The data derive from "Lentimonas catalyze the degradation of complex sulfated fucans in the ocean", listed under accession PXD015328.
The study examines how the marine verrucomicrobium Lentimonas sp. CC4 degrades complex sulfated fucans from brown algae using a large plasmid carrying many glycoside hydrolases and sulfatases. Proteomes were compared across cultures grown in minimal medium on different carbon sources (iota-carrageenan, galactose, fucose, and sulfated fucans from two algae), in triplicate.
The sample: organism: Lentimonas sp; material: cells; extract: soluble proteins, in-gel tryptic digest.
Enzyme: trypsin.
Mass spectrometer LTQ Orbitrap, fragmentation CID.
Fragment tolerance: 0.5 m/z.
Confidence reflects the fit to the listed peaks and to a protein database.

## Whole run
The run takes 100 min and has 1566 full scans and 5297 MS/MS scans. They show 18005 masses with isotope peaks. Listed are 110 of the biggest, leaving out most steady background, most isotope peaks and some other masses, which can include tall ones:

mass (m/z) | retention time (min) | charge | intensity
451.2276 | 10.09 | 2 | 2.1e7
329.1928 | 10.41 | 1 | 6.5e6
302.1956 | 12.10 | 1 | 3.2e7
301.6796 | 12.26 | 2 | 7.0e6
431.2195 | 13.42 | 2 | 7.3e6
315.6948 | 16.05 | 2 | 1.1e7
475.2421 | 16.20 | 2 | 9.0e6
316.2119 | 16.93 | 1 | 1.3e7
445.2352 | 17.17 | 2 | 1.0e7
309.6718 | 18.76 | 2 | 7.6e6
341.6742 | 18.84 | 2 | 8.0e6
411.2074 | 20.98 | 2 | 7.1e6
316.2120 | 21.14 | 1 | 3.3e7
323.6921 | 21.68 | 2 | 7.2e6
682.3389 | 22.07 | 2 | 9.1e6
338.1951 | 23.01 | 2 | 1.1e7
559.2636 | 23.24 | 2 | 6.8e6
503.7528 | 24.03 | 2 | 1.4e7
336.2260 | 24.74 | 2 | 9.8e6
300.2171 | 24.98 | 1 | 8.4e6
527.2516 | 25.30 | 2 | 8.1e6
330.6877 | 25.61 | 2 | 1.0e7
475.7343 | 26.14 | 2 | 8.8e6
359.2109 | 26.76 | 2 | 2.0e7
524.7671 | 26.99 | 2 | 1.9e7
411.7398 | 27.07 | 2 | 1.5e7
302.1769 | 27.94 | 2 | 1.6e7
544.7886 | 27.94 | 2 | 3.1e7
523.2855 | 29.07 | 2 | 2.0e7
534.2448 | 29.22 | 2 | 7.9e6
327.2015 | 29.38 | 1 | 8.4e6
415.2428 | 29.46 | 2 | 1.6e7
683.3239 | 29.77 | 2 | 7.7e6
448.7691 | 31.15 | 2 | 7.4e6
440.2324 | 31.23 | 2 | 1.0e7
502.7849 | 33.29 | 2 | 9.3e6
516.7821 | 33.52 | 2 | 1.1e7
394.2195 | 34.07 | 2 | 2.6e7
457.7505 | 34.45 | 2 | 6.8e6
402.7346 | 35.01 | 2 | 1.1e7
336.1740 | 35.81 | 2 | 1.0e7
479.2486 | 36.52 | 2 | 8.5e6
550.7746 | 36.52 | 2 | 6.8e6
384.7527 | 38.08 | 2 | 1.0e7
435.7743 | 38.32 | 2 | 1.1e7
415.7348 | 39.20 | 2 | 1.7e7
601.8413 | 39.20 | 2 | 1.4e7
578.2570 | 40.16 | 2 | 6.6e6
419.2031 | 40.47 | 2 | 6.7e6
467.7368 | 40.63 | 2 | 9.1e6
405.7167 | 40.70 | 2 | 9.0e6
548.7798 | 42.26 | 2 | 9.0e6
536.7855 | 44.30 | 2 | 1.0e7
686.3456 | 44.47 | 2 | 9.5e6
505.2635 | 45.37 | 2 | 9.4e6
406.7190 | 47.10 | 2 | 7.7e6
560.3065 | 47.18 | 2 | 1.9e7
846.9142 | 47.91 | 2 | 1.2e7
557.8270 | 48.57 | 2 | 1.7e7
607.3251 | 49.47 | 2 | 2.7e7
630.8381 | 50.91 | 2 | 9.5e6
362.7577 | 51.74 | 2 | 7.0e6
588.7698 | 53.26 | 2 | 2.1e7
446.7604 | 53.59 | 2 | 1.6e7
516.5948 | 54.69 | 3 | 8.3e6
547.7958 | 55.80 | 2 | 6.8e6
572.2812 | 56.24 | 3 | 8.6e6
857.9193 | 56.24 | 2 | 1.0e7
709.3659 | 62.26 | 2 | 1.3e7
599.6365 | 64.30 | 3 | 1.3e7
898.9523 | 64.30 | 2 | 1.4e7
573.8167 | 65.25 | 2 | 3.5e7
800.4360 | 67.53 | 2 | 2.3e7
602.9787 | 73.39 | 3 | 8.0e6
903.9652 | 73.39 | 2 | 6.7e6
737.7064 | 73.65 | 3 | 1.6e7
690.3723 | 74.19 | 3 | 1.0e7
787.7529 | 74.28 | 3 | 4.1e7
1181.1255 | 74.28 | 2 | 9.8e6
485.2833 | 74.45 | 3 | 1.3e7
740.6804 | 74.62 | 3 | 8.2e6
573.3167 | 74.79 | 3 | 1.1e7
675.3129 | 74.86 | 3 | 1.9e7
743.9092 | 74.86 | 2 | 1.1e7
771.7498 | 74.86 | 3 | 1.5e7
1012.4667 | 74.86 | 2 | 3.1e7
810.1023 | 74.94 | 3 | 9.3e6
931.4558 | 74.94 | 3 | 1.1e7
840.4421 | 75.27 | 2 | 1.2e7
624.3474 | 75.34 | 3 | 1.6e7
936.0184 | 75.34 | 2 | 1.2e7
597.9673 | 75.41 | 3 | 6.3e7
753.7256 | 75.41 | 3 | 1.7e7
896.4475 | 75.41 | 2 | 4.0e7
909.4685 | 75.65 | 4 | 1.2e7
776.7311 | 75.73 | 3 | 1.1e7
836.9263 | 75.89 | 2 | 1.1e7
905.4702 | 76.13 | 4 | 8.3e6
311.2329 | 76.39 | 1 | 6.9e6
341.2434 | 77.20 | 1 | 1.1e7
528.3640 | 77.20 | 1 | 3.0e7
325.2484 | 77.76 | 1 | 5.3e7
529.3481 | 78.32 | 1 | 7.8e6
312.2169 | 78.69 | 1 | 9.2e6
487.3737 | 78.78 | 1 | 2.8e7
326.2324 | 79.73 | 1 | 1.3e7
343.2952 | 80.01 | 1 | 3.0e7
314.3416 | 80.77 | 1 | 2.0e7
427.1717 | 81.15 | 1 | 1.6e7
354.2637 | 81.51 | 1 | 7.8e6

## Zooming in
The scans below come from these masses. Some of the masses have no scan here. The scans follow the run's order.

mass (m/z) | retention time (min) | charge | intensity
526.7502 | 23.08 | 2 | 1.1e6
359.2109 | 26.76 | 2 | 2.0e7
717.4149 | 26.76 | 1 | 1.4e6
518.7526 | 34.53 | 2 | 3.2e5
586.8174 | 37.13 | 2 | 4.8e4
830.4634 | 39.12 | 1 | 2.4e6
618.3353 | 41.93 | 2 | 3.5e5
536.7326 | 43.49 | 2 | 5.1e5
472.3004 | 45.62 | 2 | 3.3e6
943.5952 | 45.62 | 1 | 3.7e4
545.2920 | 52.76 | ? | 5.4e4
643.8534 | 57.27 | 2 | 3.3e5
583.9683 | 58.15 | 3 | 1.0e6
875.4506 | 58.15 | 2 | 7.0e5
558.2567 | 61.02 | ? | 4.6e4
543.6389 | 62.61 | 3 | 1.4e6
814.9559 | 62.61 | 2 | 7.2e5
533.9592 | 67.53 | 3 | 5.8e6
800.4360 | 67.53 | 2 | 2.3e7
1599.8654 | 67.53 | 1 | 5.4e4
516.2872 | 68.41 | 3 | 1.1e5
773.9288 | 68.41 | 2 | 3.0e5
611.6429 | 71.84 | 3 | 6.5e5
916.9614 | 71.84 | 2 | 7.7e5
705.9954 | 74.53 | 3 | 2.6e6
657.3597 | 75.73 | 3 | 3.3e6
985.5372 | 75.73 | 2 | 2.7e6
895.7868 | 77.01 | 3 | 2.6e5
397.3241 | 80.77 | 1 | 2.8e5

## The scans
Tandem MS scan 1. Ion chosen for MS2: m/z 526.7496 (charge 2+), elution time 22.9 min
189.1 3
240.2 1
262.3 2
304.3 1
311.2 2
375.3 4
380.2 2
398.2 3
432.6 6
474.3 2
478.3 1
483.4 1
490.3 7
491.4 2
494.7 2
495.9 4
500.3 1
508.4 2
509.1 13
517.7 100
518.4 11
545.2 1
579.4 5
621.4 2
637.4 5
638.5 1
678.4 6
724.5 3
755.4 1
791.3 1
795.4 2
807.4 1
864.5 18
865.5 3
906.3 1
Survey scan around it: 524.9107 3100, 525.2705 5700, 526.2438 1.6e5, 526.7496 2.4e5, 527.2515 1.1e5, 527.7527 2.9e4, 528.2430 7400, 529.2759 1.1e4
Peaks accounted for: 262.3 (y2 +DK), 579.4 (y5 +M[+15.9949]GL), 864.5 (y8 +GEV), 189.1 (b2 +ST), 474.3 (b5 +GEV), 621.4 (b6 +M[+15.9949]), 517.7 (precursor-H2O 2+), 865.5 (y8 13C)
Best match: STGEVM[+15.9949]GLDK (0.99)

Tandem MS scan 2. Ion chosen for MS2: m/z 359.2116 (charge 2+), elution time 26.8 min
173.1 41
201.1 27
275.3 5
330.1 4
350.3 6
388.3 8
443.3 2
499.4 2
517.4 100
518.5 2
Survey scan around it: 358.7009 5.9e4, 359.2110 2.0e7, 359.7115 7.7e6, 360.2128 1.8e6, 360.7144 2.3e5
Peaks accounted for: 275.3 (y3 +GAK), 388.3 (y4 +I), 517.4 (y5 +E), 201.1 (b2 +SL), 330.1 (b3 +E), 443.3 (b4 +I), 499.4 (y5-H2O), 173.1 (a2), 350.3 (precursor-H2O 2+), 518.5 (y5 13C)
Best match: SLEIGAK (0.95)

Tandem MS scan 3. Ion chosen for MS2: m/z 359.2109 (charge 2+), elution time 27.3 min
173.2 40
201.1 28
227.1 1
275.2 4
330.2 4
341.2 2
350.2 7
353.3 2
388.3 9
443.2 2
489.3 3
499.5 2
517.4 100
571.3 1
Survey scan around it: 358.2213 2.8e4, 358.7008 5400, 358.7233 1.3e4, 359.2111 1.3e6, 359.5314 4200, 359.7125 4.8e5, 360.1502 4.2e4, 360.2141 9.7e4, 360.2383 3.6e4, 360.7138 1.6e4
Same precursor as scan 2. Shared peaks include scan 2's b2, b3, b4, y3, y4 and y5.
Peaks accounted for: 275.2 (y3 +GAK), 388.3 (y4 +I), 517.4 (y5 +E), 201.1 (b2 +SL), 330.2 (b3 +E), 443.2 (b4 +I), 571.3 (b6 +GA), 173.2 (a2), 350.2 (precursor-H2O 2+)
Best match: SLEIGAK (0.98)

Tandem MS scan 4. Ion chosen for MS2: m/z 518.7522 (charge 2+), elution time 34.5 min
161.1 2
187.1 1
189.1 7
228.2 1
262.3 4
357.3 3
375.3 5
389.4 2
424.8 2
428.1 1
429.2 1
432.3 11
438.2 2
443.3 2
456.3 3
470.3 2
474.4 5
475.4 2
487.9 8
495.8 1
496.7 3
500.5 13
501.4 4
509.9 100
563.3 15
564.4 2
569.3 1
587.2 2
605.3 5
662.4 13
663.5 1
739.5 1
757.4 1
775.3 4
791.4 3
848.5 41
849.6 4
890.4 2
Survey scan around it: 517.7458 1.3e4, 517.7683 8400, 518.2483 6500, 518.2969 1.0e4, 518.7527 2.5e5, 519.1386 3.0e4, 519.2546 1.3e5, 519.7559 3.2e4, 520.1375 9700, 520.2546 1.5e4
Relative to scan 1, the neutral mass is about 15.99 Da lighter. Recurring here: that scan's b2, b5 and y2. Moved by the same mass: scan 1's b6 to 605.3, y5 to 563.3, y8 to 848.5.
Peaks accounted for: 262.3 (y2 +DK), 432.3 (y4 +GL), 563.3 (y5 +M), 662.4 (y6 +V), 791.4 (y7 +E), 848.5 (y8 +G), 189.1 (b2 +ST), 474.4 (b5 +GEV), 605.3 (b6 +M), 775.3 (b8 +GL), 890.4 (b9 +D), 456.3 (b5-H2O), 509.9 (precursor-H2O 2+), 475.4 (b5 13C), 564.4 (y5 13C), 663.5 (y6 13C), 849.6 (y8 13C)
Best match: STGEVMGLDK (0.99)

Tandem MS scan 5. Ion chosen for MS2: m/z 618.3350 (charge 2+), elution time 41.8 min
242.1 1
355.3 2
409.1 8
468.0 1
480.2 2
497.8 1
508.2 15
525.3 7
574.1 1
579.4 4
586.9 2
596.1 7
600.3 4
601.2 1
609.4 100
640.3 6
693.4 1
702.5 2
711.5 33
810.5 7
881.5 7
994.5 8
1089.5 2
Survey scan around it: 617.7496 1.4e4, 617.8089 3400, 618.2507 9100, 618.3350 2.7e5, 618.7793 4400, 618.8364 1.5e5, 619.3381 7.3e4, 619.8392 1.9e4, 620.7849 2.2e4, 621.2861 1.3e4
Peaks accounted for: 640.3 (y5), 810.5 (y7 +VA), 881.5 (y8 +A), 994.5 (y9 +I), 355.3 (b3 +QII), 409.1 (b4-NH3), 579.4 (b6-NH3), 508.2 (y4-NH3 or b5-NH3), 711.5 (y6 or b7), 609.4 (precursor-H2O 2+)
Best match: QIIAVADSYQK (0.99)

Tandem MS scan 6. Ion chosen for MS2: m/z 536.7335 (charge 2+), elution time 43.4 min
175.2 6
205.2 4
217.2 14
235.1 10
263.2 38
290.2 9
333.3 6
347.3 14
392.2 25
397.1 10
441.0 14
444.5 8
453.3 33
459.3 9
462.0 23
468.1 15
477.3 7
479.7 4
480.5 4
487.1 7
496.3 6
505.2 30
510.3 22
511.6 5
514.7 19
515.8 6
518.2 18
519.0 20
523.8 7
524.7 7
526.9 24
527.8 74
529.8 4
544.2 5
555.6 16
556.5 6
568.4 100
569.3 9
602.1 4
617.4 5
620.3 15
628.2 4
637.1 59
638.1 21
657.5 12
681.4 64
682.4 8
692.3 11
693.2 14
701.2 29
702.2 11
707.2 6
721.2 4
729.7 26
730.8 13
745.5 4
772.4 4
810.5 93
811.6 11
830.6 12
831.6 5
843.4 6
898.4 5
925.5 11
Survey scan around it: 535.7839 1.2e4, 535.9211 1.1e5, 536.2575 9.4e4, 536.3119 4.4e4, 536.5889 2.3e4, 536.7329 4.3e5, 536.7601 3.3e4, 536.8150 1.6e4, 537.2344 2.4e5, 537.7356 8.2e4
Peaks accounted for: 175.2 (y1 +R), 290.2 (y2 +D), 453.3 (y3 +Y), 568.4 (y4 +D), 681.4 (y5 +L), 810.5 (y6 +E), 925.5 (y7 +D), 263.2 (b2 +FD), 392.2 (b3 +E), 505.2 (b4 +L), 620.3 (b5 +D), 898.4 (b7 +YD), 235.1 (a2), 477.3 (a4), 527.8 (precursor-H2O 2+), 569.3 (y4 13C), 682.4 (y5 13C), 811.6 (y6 13C)
Best match: FDELDYDR (0.99)

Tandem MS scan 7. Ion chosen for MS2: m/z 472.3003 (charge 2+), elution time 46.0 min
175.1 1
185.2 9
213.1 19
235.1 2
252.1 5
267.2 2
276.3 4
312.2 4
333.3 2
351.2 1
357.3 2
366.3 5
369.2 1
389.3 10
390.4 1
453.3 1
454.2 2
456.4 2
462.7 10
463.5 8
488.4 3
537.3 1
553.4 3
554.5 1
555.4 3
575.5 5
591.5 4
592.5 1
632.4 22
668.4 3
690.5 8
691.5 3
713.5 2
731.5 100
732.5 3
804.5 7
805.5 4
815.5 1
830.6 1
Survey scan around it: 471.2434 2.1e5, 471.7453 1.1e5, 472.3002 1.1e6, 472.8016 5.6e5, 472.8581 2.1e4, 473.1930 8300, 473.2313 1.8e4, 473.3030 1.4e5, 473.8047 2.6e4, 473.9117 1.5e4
Peaks accounted for: 276.3 (y2 +TR), 389.3 (y3 +L), 488.4 (y4 +V), 575.5 (y5 +S), 632.4 (y6 +G), 731.5 (y7 +V), 366.3 (y7 2+), 213.1 (b2 +IV), 312.2 (b3 +V), 456.4 (b5 +GS), 555.4 (b6 +V), 713.5 (y7-H2O), 357.3 (y7-H2O 2+), 185.2 (a2), 390.4 (y3 13C), 732.5 (y7 13C)
Best match: IVVGSVLTR (0.99)

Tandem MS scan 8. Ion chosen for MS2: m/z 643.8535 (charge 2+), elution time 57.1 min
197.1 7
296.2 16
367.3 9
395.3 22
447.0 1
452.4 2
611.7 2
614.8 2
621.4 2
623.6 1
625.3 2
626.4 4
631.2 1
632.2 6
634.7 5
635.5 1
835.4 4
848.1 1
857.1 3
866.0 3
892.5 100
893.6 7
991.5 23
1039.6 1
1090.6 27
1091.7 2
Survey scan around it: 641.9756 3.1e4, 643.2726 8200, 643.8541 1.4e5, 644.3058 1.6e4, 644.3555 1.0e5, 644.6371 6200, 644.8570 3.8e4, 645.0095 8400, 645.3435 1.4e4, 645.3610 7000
Peaks accounted for: 452.4 (y4), 991.5 (y9), 1090.6 (y10 +V), 197.1 (b2 +PV), 296.2 (b3 +V), 621.4 (b6 +VPE), 835.4 (b8 +VD), 1039.6 (b10 +GF), 367.3 (a4), 395.3 (y3 or b4), 892.5 (y8 or b9), 1091.7 (y10 13C)
Best match: PVVVPEVDGFTK (0.99)

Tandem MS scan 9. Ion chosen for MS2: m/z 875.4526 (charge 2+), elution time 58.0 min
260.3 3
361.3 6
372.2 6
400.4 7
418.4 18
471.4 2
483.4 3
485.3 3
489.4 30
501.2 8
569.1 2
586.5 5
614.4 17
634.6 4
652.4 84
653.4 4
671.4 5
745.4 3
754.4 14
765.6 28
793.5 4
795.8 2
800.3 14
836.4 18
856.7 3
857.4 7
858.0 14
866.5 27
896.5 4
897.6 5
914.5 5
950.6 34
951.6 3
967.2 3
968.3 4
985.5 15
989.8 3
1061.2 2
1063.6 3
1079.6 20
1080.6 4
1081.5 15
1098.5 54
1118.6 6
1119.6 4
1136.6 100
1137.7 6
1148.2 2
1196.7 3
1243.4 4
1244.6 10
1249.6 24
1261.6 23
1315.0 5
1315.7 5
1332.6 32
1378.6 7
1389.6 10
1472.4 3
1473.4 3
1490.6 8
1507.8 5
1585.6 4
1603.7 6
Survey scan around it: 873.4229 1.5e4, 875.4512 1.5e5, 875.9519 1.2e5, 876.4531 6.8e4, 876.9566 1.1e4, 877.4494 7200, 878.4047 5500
Peaks accounted for: 260.3 (y2 +LK), 361.3 (y3 +T), 418.4 (y4 +G), 489.4 (y5 +A), 652.4 (y6 +Y), 765.6 (y7 +I), 836.4 (y8 +A), 950.6 (y9 +N), 1079.6 (y10 +E), 1136.6 (y11 +G), 569.1 (y11 2+), 1249.6 (y12 +L), 1378.6 (y13 +E), 1507.8 (y14 +E), 754.4 (y14 2+), 372.2 (b3 +IEE), 501.2 (b4 +E), 614.4 (b5 +L), 671.4 (b6 +G), 800.3 (b7 +E), 914.5 (b8 +N), 985.5 (b9 +A), 1098.5 (b10 +I), 1261.6 (b11 +Y), 1332.6 (b12 +A), 1389.6 (b13 +G), 1490.6 (b14 +T), 1603.7 (b15 +L), 400.4 (y4-H2O), 1118.6 (y11-H2O), 483.4 (b4-H2O), 896.5 (b8-H2O), 968.3 (b9-NH3), 1081.5 (b10-NH3), 1243.4 (b11-H2O), 1244.6 (b11-NH3), 1315.7 (b12-NH3), 586.5 (a5), 866.5 (precursor-H2O 2+), 951.6 (y9 13C), 1137.7 (y11 13C)
Best match: IEEELGENAIYAGTLK (0.99)

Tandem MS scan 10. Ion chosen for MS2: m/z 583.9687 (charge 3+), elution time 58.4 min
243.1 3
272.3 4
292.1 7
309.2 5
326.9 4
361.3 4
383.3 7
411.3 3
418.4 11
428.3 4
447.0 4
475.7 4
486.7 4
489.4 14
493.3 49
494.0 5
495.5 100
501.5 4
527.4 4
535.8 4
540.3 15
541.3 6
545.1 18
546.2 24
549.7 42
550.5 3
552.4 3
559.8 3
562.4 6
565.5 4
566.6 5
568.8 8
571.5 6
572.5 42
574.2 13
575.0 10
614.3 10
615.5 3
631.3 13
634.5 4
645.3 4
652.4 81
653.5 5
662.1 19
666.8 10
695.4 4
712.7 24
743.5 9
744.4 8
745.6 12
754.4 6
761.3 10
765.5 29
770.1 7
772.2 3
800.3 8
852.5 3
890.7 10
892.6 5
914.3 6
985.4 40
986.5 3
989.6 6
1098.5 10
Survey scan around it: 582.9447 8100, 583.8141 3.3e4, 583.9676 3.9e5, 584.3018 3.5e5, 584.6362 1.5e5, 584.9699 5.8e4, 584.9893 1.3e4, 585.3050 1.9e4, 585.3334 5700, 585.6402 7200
The same neutral mass as scan 9, in a different charge state and at about the same time. Recurring here: that scan's b10, y3, y4, y5, y6, y7, y11 2+ and y14 2+.
Peaks accounted for: 361.3 (y3 +TLK), 418.4 (y4 +G), 489.4 (y5 +A), 652.4 (y6 +Y), 765.5 (y7 +I), 475.7 (y9 2+ +NA), 540.3 (y10 2+ +E), 568.8 (y11 2+ +G), 754.4 (y14 2+ +EEL), 243.1 (b2 +IE), 614.3 (b5 +EEL), 800.3 (b7 +GE), 914.3 (b8 +N), 985.4 (b9 +A), 493.3 (b9 2+), 1098.5 (b10 +I), 549.7 (b10 2+), 631.3 (b11 2+ +Y), 666.8 (b12 2+ +A), 695.4 (b13 2+ +G), 653.5 (y6 13C), 986.5 (b9 13C)
Best match: IEEELGENAIYAGTLK (0.99)

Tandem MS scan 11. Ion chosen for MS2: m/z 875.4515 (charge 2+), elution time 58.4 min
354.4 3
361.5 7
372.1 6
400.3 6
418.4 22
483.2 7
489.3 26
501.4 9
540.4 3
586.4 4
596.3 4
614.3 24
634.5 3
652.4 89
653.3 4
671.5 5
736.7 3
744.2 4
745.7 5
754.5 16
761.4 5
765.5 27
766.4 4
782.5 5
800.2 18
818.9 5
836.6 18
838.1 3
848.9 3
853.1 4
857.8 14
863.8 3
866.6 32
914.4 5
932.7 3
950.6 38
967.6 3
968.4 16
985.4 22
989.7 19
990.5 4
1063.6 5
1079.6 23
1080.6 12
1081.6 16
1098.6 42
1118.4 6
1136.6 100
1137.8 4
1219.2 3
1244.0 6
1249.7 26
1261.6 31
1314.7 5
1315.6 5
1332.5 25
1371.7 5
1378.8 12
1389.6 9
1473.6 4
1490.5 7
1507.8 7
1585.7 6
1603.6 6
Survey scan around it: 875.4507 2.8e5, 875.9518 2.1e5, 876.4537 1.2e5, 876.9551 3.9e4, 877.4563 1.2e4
The same precursor as scan 9 and at about the same time. The peaks in common include scan 9's y8, y9, y10, y11, y12, y13, y14 and y14 2+.
Peaks accounted for: 418.4 (y4), 489.3 (y5 +A), 652.4 (y6 +Y), 765.5 (y7 +I), 836.6 (y8 +A), 950.6 (y9 +N), 1079.6 (y10 +E), 540.4 (y10 2+), 1136.6 (y11 +G), 1249.7 (y12 +L), 1378.8 (y13 +E), 1507.8 (y14 +E), 754.5 (y14 2+), 818.9 (y15 2+ +E), 372.1 (b3 +IEE), 501.4 (b4 +E), 614.3 (b5 +L), 671.5 (b6 +G), 800.2 (b7 +E), 914.4 (b8 +N), 985.4 (b9 +A), 1098.6 (b10 +I), 1261.6 (b11 +Y), 1389.6 (b13 +AG), 400.3 (y4-H2O), 932.7 (y9-H2O), 483.2 (b4-H2O), 596.3 (b5-H2O), 782.5 (b7-H2O), 967.6 (b9-H2O), 968.4 (b9-NH3), 1081.6 (b10-NH3), 1314.7 (b12-H2O), 1315.6 (b12-NH3), 1371.7 (b13-H2O), 586.4 (a5), 866.6 (precursor-H2O 2+), 766.4 (y7 13C)
Best match: IEEELGENAIYAGTLK (0.99)

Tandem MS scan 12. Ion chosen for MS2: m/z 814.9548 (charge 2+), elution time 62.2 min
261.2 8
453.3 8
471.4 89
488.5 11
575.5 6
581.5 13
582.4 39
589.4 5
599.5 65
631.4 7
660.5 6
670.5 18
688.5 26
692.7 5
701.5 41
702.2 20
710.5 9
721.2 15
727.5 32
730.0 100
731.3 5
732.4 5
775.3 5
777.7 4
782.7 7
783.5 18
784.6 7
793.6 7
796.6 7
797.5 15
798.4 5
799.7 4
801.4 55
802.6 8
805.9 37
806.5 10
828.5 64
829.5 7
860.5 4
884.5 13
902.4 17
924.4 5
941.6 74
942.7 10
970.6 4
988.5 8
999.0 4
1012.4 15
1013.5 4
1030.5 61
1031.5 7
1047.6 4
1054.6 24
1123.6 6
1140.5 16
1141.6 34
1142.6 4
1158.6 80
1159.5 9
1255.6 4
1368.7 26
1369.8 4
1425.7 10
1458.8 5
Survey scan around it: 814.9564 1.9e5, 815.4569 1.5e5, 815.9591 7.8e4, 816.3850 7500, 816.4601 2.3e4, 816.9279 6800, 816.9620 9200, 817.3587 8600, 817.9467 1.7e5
Peaks accounted for: 261.2 (y3 +GGK), 599.5 (y6 +QPL), 727.5 (y7 +Q), 828.5 (y8 +T), 941.6 (y9 +I), 1054.6 (y10 +L), 1141.6 (y11 +S), 701.5 (y13 2+ +PY), 1458.8 (y14 +G), 730.0 (y14 2+), 488.5 (b5), 575.5 (b6 +S), 688.5 (b7 +L), 801.4 (b8 +I), 902.4 (b9 +T), 1030.5 (b10 +Q), 1158.6 (b11 +Q), 1255.6 (b12 +P), 1368.7 (b13 +L), 1425.7 (b14 +G), 453.3 (y5-H2O), 581.5 (y6-H2O), 710.5 (y7-NH3), 924.4 (y9-NH3), 1123.6 (y11-H2O), 721.2 (y14-H2O 2+), 670.5 (b7-H2O), 783.5 (b8-H2O), 884.5 (b9-H2O), 1012.4 (b10-H2O), 1140.5 (b11-H2O), 660.5 (a7), 471.4 (y5 or y9 2+), 805.9 (precursor-H2O 2+), 784.6 (b8-H2O 13C), 829.5 (y8 13C), 942.7 (y9 13C), 1031.5 (b10 13C), 1142.6 (y11 13C), 1159.5 (b11 13C), 1369.8 (b13 13C)
Best match: AVGPYSLITQQPLGGK (0.99)

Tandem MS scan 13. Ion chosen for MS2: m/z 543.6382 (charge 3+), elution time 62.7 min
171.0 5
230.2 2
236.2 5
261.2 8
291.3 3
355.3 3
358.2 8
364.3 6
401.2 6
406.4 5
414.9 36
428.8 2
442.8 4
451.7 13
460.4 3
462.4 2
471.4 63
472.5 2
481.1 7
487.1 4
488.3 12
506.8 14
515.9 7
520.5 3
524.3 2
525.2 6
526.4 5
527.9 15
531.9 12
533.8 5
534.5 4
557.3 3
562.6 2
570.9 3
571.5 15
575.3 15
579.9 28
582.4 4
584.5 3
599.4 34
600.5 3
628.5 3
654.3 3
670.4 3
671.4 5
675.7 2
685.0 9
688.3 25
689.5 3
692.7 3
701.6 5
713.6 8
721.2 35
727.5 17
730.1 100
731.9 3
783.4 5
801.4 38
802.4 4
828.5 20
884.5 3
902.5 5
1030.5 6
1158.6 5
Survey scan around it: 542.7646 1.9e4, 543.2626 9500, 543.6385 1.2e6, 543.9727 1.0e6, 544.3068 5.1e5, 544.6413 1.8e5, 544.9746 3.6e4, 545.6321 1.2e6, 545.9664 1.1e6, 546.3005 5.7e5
Same neutral mass as scan 12, in a different charge state and at about the same time. The peaks in common include scan 12's b10, b11, y3, y6, y7, y8, y13 2+ and y14 2+.
Peaks accounted for: 261.2 (y3 +GGK), 471.4 (y5 +PL), 236.2 (y5 2+), 599.4 (y6 +Q), 727.5 (y7 +Q), 364.3 (y7 2+), 828.5 (y8 +T), 414.9 (y8 2+), 527.9 (y10 2+ +LI), 571.5 (y11 2+ +S), 701.6 (y13 2+ +PY), 730.1 (y14 2+ +G), 488.3 (b5), 575.3 (b6 +S), 688.3 (b7 +L), 801.4 (b8 +I), 902.5 (b9 +T), 451.7 (b9 2+), 1030.5 (b10 +Q), 515.9 (b10 2+), 1158.6 (b11 +Q), 579.9 (b11 2+), 628.5 (b12 2+ +P), 685.0 (b13 2+ +L), 713.6 (b14 2+ +G), 582.4 (y6-NH3), 721.2 (y14-H2O 2+), 670.4 (b7-H2O), 442.8 (b9-H2O 2+), 506.8 (b10-H2O 2+), 472.5 (y5 13C), 600.5 (y6 13C), 689.5 (b7 13C), 802.4 (b8 13C)
Best match: AVGPYSLITQQPLGGK (0.99)

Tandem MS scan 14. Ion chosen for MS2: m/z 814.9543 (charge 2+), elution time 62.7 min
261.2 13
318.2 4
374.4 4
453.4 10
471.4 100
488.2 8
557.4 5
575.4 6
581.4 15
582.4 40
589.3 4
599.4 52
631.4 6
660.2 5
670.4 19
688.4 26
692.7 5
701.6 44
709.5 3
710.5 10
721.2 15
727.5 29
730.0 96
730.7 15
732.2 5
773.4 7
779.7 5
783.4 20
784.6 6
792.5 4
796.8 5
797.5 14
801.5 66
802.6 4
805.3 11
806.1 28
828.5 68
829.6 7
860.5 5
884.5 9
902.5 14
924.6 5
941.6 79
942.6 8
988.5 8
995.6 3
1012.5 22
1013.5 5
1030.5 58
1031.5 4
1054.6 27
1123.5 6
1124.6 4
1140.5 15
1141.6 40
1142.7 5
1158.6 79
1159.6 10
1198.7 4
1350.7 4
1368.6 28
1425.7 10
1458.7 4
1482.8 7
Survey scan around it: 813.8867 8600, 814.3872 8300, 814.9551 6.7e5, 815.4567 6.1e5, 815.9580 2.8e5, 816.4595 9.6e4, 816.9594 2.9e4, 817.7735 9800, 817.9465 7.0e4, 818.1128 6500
The same precursor as scan 12. Shared peaks include that scan's y7, y8, y9, y10, y11, y13 2+, y14 and y14 2+.
Peaks accounted for: 261.2 (y3 +GGK), 374.4 (y4 +L), 471.4 (y5 +P), 599.4 (y6 +Q), 727.5 (y7 +Q), 828.5 (y8 +T), 941.6 (y9 +I), 1054.6 (y10 +L), 1141.6 (y11 +S), 701.6 (y13 2+ +PY), 1458.7 (y14 +G), 730.0 (y14 2+), 779.7 (y15 2+ +V), 488.2 (b5), 575.4 (b6 +S), 688.4 (b7 +L), 801.5 (b8 +I), 902.5 (b9 +T), 1030.5 (b10 +Q), 1158.6 (b11 +Q), 1425.7 (b14 +PLG), 1482.8 (b15 +G), 453.4 (y5-H2O), 581.4 (y6-H2O), 709.5 (y7-H2O), 924.6 (y9-NH3), 557.4 (b6-H2O), 670.4 (b7-H2O), 783.4 (b8-H2O), 884.5 (b9-H2O), 1012.5 (b10-H2O), 1350.7 (b13-H2O), 773.4 (a8), 806.1 (precursor-H2O 2+), 784.6 (b8-H2O 13C), 802.6 (b8 13C), 829.6 (y8 13C), 942.6 (y9 13C), 1031.5 (b10 13C), 1142.7 (y11 13C), 1159.6 (b11 13C)
Best match: AVGPYSLITQQPLGGK (0.99)

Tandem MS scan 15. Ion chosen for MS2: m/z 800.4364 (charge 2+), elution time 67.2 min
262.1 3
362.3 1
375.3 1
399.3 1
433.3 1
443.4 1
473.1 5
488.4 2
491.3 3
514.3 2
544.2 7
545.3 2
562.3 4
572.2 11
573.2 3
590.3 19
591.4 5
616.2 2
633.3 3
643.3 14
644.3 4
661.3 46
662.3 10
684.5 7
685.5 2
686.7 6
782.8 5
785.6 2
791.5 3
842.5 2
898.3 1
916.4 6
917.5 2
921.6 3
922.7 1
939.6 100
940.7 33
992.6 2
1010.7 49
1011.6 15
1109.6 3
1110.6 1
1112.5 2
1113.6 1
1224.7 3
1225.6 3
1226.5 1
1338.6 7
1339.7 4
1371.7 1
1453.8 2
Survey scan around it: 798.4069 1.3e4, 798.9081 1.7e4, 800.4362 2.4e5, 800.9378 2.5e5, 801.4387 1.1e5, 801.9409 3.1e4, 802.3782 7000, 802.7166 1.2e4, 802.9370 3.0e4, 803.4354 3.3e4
Peaks accounted for: 262.1 (y2 +DK), 488.4 (y4 +LL), 684.5 (y6 +PV), 842.5 (y8 +GT), 939.6 (y9 +P), 1010.7 (y10 +A), 1109.6 (y11 +V), 1224.7 (y12 +D), 686.7 (y13 2+ +F), 491.3 (b4), 590.3 (b5 +V), 661.3 (b6 +A), 916.4 (b9 +PGT), 1112.5 (b11 +PV), 1225.6 (b12 +L), 1338.6 (b13 +L), 921.6 (y9-H2O), 473.1 (b4-H2O), 572.2 (b5-H2O), 643.3 (b6-H2O), 562.3 (a5), 633.3 (a6), 791.5 (precursor-H2O 2+), 573.2 (b5-H2O 13C), 591.4 (b5 13C), 644.3 (b6-H2O 13C), 662.3 (b6 13C), 685.5 (y6 13C), 917.5 (b9 13C), 922.7 (y9-H2O 13C), 940.7 (y9 13C), 1011.6 (y10 13C), 1110.6 (y11 13C), 1113.6 (b11 13C), 1226.5 (b12 13C), 1339.7 (b13 13C)
Best match: EVFDVAPGTPVLLDK (0.99)

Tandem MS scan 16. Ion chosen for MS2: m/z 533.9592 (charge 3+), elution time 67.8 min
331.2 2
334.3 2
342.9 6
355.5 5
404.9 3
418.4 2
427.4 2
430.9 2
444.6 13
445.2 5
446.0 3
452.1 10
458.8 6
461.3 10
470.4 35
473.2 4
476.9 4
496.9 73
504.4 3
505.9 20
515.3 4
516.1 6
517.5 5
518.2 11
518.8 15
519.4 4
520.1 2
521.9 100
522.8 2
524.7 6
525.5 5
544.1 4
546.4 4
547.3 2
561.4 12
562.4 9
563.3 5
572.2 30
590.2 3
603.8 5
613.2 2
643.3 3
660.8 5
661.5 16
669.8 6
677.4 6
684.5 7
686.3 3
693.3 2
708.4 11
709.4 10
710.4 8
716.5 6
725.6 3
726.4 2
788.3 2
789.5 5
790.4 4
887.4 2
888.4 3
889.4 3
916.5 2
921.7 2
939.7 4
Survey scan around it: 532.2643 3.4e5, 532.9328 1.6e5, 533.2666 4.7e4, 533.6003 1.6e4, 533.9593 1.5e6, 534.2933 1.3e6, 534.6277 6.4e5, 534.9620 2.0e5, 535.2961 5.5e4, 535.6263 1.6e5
The same neutral mass as scan 15, at another charge. Recurring here: that scan's b5, b6, b9 and y6.
Peaks accounted for: 684.5 (y6), 470.4 (y9 2+ +PGT), 505.9 (y10 2+ +A), 590.2 (b5), 661.5 (b6 +A), 916.5 (b9 +PGT), 461.3 (y9-H2O 2+), 496.9 (y10-H2O 2+), 473.2 (b4-H2O), 572.2 (b5-H2O), 643.3 (b6-H2O)
Best match: EVFDVAPGTPVLLDK (0.90)

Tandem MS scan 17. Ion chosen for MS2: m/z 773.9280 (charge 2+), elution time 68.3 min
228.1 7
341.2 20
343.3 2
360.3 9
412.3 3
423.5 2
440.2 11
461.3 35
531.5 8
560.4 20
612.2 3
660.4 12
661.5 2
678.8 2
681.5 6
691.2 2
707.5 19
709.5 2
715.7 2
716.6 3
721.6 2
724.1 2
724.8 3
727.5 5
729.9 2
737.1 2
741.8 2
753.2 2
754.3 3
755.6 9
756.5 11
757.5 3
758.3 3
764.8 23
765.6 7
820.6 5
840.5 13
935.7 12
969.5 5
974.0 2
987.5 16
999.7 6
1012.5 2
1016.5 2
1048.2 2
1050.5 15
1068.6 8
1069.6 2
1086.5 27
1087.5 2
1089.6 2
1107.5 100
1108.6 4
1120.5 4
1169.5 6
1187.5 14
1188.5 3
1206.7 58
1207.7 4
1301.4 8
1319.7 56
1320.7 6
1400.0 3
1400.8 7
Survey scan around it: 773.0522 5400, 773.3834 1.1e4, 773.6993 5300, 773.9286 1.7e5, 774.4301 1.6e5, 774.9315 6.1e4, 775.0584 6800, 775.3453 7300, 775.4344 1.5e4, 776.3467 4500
Peaks accounted for: 360.3 (y3 +NVK), 461.3 (y4 +T), 560.4 (y5 +V), 707.5 (y6 +F), 820.6 (y7 +L), 935.7 (y8 +D), 1050.5 (y9 +D), 1107.5 (y10 +G), 1206.7 (y11 +V), 1319.7 (y12 +L), 660.4 (y12 2+), 341.2 (b3 +VQL), 440.2 (b4 +V), 612.2 (b6 +GD), 727.5 (b7 +D), 840.5 (b8 +L), 987.5 (b9 +F), 1086.5 (b10 +V), 1187.5 (b11 +T), 1400.8 (b13 +NV), 1089.6 (y10-H2O), 709.5 (b7-H2O), 969.5 (b9-H2O), 1068.6 (b10-H2O), 412.3 (a4), 764.8 (precursor-H2O 2+), 1087.5 (b10 13C), 1108.6 (y10 13C), 1188.5 (b11 13C), 1207.7 (y11 13C), 1320.7 (y12 13C)
Best match: VQLVGDDLFVTNVK (0.99)

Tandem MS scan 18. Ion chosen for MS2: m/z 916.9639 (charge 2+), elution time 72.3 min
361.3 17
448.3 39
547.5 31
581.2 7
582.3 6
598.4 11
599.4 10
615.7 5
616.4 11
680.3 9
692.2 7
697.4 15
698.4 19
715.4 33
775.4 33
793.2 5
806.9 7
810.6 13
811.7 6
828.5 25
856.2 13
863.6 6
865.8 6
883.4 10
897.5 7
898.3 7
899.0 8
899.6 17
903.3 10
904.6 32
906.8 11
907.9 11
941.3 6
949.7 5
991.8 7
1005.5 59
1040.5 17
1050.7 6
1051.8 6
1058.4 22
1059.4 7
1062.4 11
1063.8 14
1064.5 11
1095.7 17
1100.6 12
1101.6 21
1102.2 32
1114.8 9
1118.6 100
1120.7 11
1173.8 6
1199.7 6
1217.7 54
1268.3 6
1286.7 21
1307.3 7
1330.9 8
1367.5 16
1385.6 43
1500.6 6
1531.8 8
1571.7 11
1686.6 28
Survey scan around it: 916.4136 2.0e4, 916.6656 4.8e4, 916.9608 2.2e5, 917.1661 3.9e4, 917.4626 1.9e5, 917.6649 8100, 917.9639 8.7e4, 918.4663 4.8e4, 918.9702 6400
Peaks accounted for: 448.3 (y4), 547.5 (y5 +V), 775.4 (y7 +DI), 904.6 (y8 +E), 1005.5 (y9 +T), 1118.6 (y10 +L), 1217.7 (y11 +V), 1330.9 (y12 +L), 1531.8 (y14 +SN), 616.4 (b6), 715.4 (b7 +V), 828.5 (b8 +L), 1173.8 (b11 +TED), 1286.7 (b12 +I), 1385.6 (b13 +V), 1100.6 (y10-H2O), 1101.6 (y10-NH3), 1199.7 (y11-H2O), 598.4 (b6-H2O), 697.4 (b7-H2O), 698.4 (b7-NH3), 810.6 (b8-H2O), 1040.5 (b10-H2O), 361.3 (a4), 811.7 (b8-H2O 13C)
Best match: DSVSNLVLTEDIVDADK (0.99)

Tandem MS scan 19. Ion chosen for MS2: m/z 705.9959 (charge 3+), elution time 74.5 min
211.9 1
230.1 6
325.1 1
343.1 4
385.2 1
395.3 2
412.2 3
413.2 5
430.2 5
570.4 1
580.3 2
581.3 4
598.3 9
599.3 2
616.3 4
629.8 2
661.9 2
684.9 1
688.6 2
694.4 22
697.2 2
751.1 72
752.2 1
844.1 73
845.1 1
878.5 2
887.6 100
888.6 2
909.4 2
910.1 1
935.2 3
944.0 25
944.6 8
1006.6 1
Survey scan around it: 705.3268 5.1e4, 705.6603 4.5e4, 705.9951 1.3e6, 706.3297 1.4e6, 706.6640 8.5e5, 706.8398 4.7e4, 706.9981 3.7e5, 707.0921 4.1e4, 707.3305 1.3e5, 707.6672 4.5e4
Peaks accounted for: nothing assigned
Best match: unassigned

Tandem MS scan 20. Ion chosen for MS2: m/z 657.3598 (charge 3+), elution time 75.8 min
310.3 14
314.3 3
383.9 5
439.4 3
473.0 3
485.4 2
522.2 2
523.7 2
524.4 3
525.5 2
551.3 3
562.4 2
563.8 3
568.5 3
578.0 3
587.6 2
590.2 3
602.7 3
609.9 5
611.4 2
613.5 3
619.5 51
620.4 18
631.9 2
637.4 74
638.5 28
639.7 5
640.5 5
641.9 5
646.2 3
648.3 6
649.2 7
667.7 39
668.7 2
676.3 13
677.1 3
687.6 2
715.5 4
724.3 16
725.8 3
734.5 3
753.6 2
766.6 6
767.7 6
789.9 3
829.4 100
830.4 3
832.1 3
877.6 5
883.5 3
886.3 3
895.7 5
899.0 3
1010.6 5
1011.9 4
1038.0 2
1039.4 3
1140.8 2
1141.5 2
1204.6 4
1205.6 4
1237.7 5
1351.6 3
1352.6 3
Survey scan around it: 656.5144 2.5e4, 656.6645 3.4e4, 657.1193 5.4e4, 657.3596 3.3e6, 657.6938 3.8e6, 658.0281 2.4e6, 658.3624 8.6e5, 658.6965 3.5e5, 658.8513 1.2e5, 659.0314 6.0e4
Peaks accounted for: 522.2 (y4), 619.5 (y5 +P), 310.3 (y5 2+), 766.6 (y6 +F), 1010.6 (y8 +DE), 724.3 (y12 2+), 829.4 (y14 2+ +PI), 314.3 (b3 +SLL), 524.4 (b5 +PI), 637.4 (b6 +L), 734.5 (b7 +P), 1204.6 (b11), 676.3 (b12 2+ +F), 667.7 (y11 2+ or b12-H2O 2+), 620.4 (y5 13C), 638.5 (b6 13C)
Best match: SLLPILPPEDEFPYAIR (0.99)

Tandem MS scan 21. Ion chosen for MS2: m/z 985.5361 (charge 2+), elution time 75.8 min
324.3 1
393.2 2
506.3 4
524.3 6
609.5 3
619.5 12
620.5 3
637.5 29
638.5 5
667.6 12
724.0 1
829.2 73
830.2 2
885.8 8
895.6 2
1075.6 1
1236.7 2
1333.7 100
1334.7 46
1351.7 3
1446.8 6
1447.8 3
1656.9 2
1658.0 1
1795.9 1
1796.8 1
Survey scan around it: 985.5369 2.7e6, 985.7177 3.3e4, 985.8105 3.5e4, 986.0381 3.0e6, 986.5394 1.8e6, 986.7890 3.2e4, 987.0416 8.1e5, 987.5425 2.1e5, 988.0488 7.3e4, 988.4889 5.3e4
Same neutral mass as scan 20, in a different charge state and at about the same time. Recurring here: scan 20's b5, b6 and y14 2+.
Peaks accounted for: 895.6 (y7), 1333.7 (y11), 667.6 (y11 2+), 1446.8 (y12 +L), 1656.9 (y14 +PI), 829.2 (y14 2+), 885.8 (y15 2+ +L), 524.3 (b5), 637.5 (b6 +L), 1075.6 (b10), 1351.7 (b12 +EF), 1795.9 (b16), 393.2 (b4-H2O), 506.3 (b5-H2O), 609.5 (a6), 619.5 (y5 or b6-H2O), 638.5 (b6 13C), 1334.7 (y11 13C), 1447.8 (y12 13C), 1658.0 (y14 13C), 1796.8 (b16 13C)
Best match: SLLPILPPEDEFPYAIR (0.99)

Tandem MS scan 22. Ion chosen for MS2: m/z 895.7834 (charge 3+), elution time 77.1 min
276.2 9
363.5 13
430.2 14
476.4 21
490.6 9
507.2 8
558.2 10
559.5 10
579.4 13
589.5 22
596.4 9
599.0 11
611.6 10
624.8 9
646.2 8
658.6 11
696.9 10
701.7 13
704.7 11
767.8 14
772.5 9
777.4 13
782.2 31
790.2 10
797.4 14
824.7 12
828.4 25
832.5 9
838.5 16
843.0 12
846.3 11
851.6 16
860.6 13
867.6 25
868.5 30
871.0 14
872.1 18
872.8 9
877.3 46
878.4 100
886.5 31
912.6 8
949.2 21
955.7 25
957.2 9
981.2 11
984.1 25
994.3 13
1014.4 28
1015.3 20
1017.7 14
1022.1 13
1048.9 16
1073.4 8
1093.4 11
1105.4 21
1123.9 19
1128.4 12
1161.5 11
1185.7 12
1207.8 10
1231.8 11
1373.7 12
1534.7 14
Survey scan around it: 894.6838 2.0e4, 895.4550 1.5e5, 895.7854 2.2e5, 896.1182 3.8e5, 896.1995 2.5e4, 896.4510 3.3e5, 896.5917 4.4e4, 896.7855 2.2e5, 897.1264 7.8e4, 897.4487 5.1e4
Peaks accounted for: 276.2 (y2 +EK), 363.5 (y3 +S), 476.4 (y4 +I), 589.5 (y5 +L), 1017.7 (y9), 949.2 (y16 2+), 1123.9 (y19 2+ +AFM), 658.6 (b6), 886.5 (b8 +MP), 704.7 (b12 2+), 957.2 (b16 2+), 772.5 (b7-NH3), 868.5 (b8-H2O)
Best match: NILVAFMPWN[+0.9840]GYNFEDAILISEK (0.60); or NILVAFMPWNGYN[+0.9840]FEDAILISEK (0.10)

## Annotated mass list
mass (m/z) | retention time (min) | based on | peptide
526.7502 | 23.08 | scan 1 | STGEVM[+15.9949]GLDK
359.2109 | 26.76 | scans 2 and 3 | SLEIGAK
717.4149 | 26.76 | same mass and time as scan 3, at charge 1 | SLEIGAK
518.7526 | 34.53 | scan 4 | STGEVMGLDK
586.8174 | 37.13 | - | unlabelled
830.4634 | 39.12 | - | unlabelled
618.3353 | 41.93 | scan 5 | QIIAVADSYQK
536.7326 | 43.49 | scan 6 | FDELDYDR
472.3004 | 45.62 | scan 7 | IVVGSVLTR
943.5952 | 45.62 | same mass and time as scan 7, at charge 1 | IVVGSVLTR
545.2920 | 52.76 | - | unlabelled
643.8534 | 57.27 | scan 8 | PVVVPEVDGFTK
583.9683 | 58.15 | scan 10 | IEEELGENAIYAGTLK
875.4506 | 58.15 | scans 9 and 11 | IEEELGENAIYAGTLK
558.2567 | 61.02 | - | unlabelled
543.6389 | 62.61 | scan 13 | AVGPYSLITQQPLGGK
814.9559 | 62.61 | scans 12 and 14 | AVGPYSLITQQPLGGK
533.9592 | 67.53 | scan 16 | EVFDVAPGTPVLLDK
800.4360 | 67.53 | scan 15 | EVFDVAPGTPVLLDK
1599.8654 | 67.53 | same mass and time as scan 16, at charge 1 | EVFDVAPGTPVLLDK
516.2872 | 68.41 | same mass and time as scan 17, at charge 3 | VQLVGDDLFVTNVK
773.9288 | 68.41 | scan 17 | VQLVGDDLFVTNVK
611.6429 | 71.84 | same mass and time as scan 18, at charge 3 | DSVSNLVLTEDIVDADK
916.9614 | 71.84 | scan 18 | DSVSNLVLTEDIVDADK
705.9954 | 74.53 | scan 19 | unlabelled
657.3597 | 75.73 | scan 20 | SLLPILPPEDEFPYAIR
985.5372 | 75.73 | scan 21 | SLLPILPPEDEFPYAIR
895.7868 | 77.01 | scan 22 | NILVAFMPWN[+0.9840]GYNFEDAILISEK (uncertain)
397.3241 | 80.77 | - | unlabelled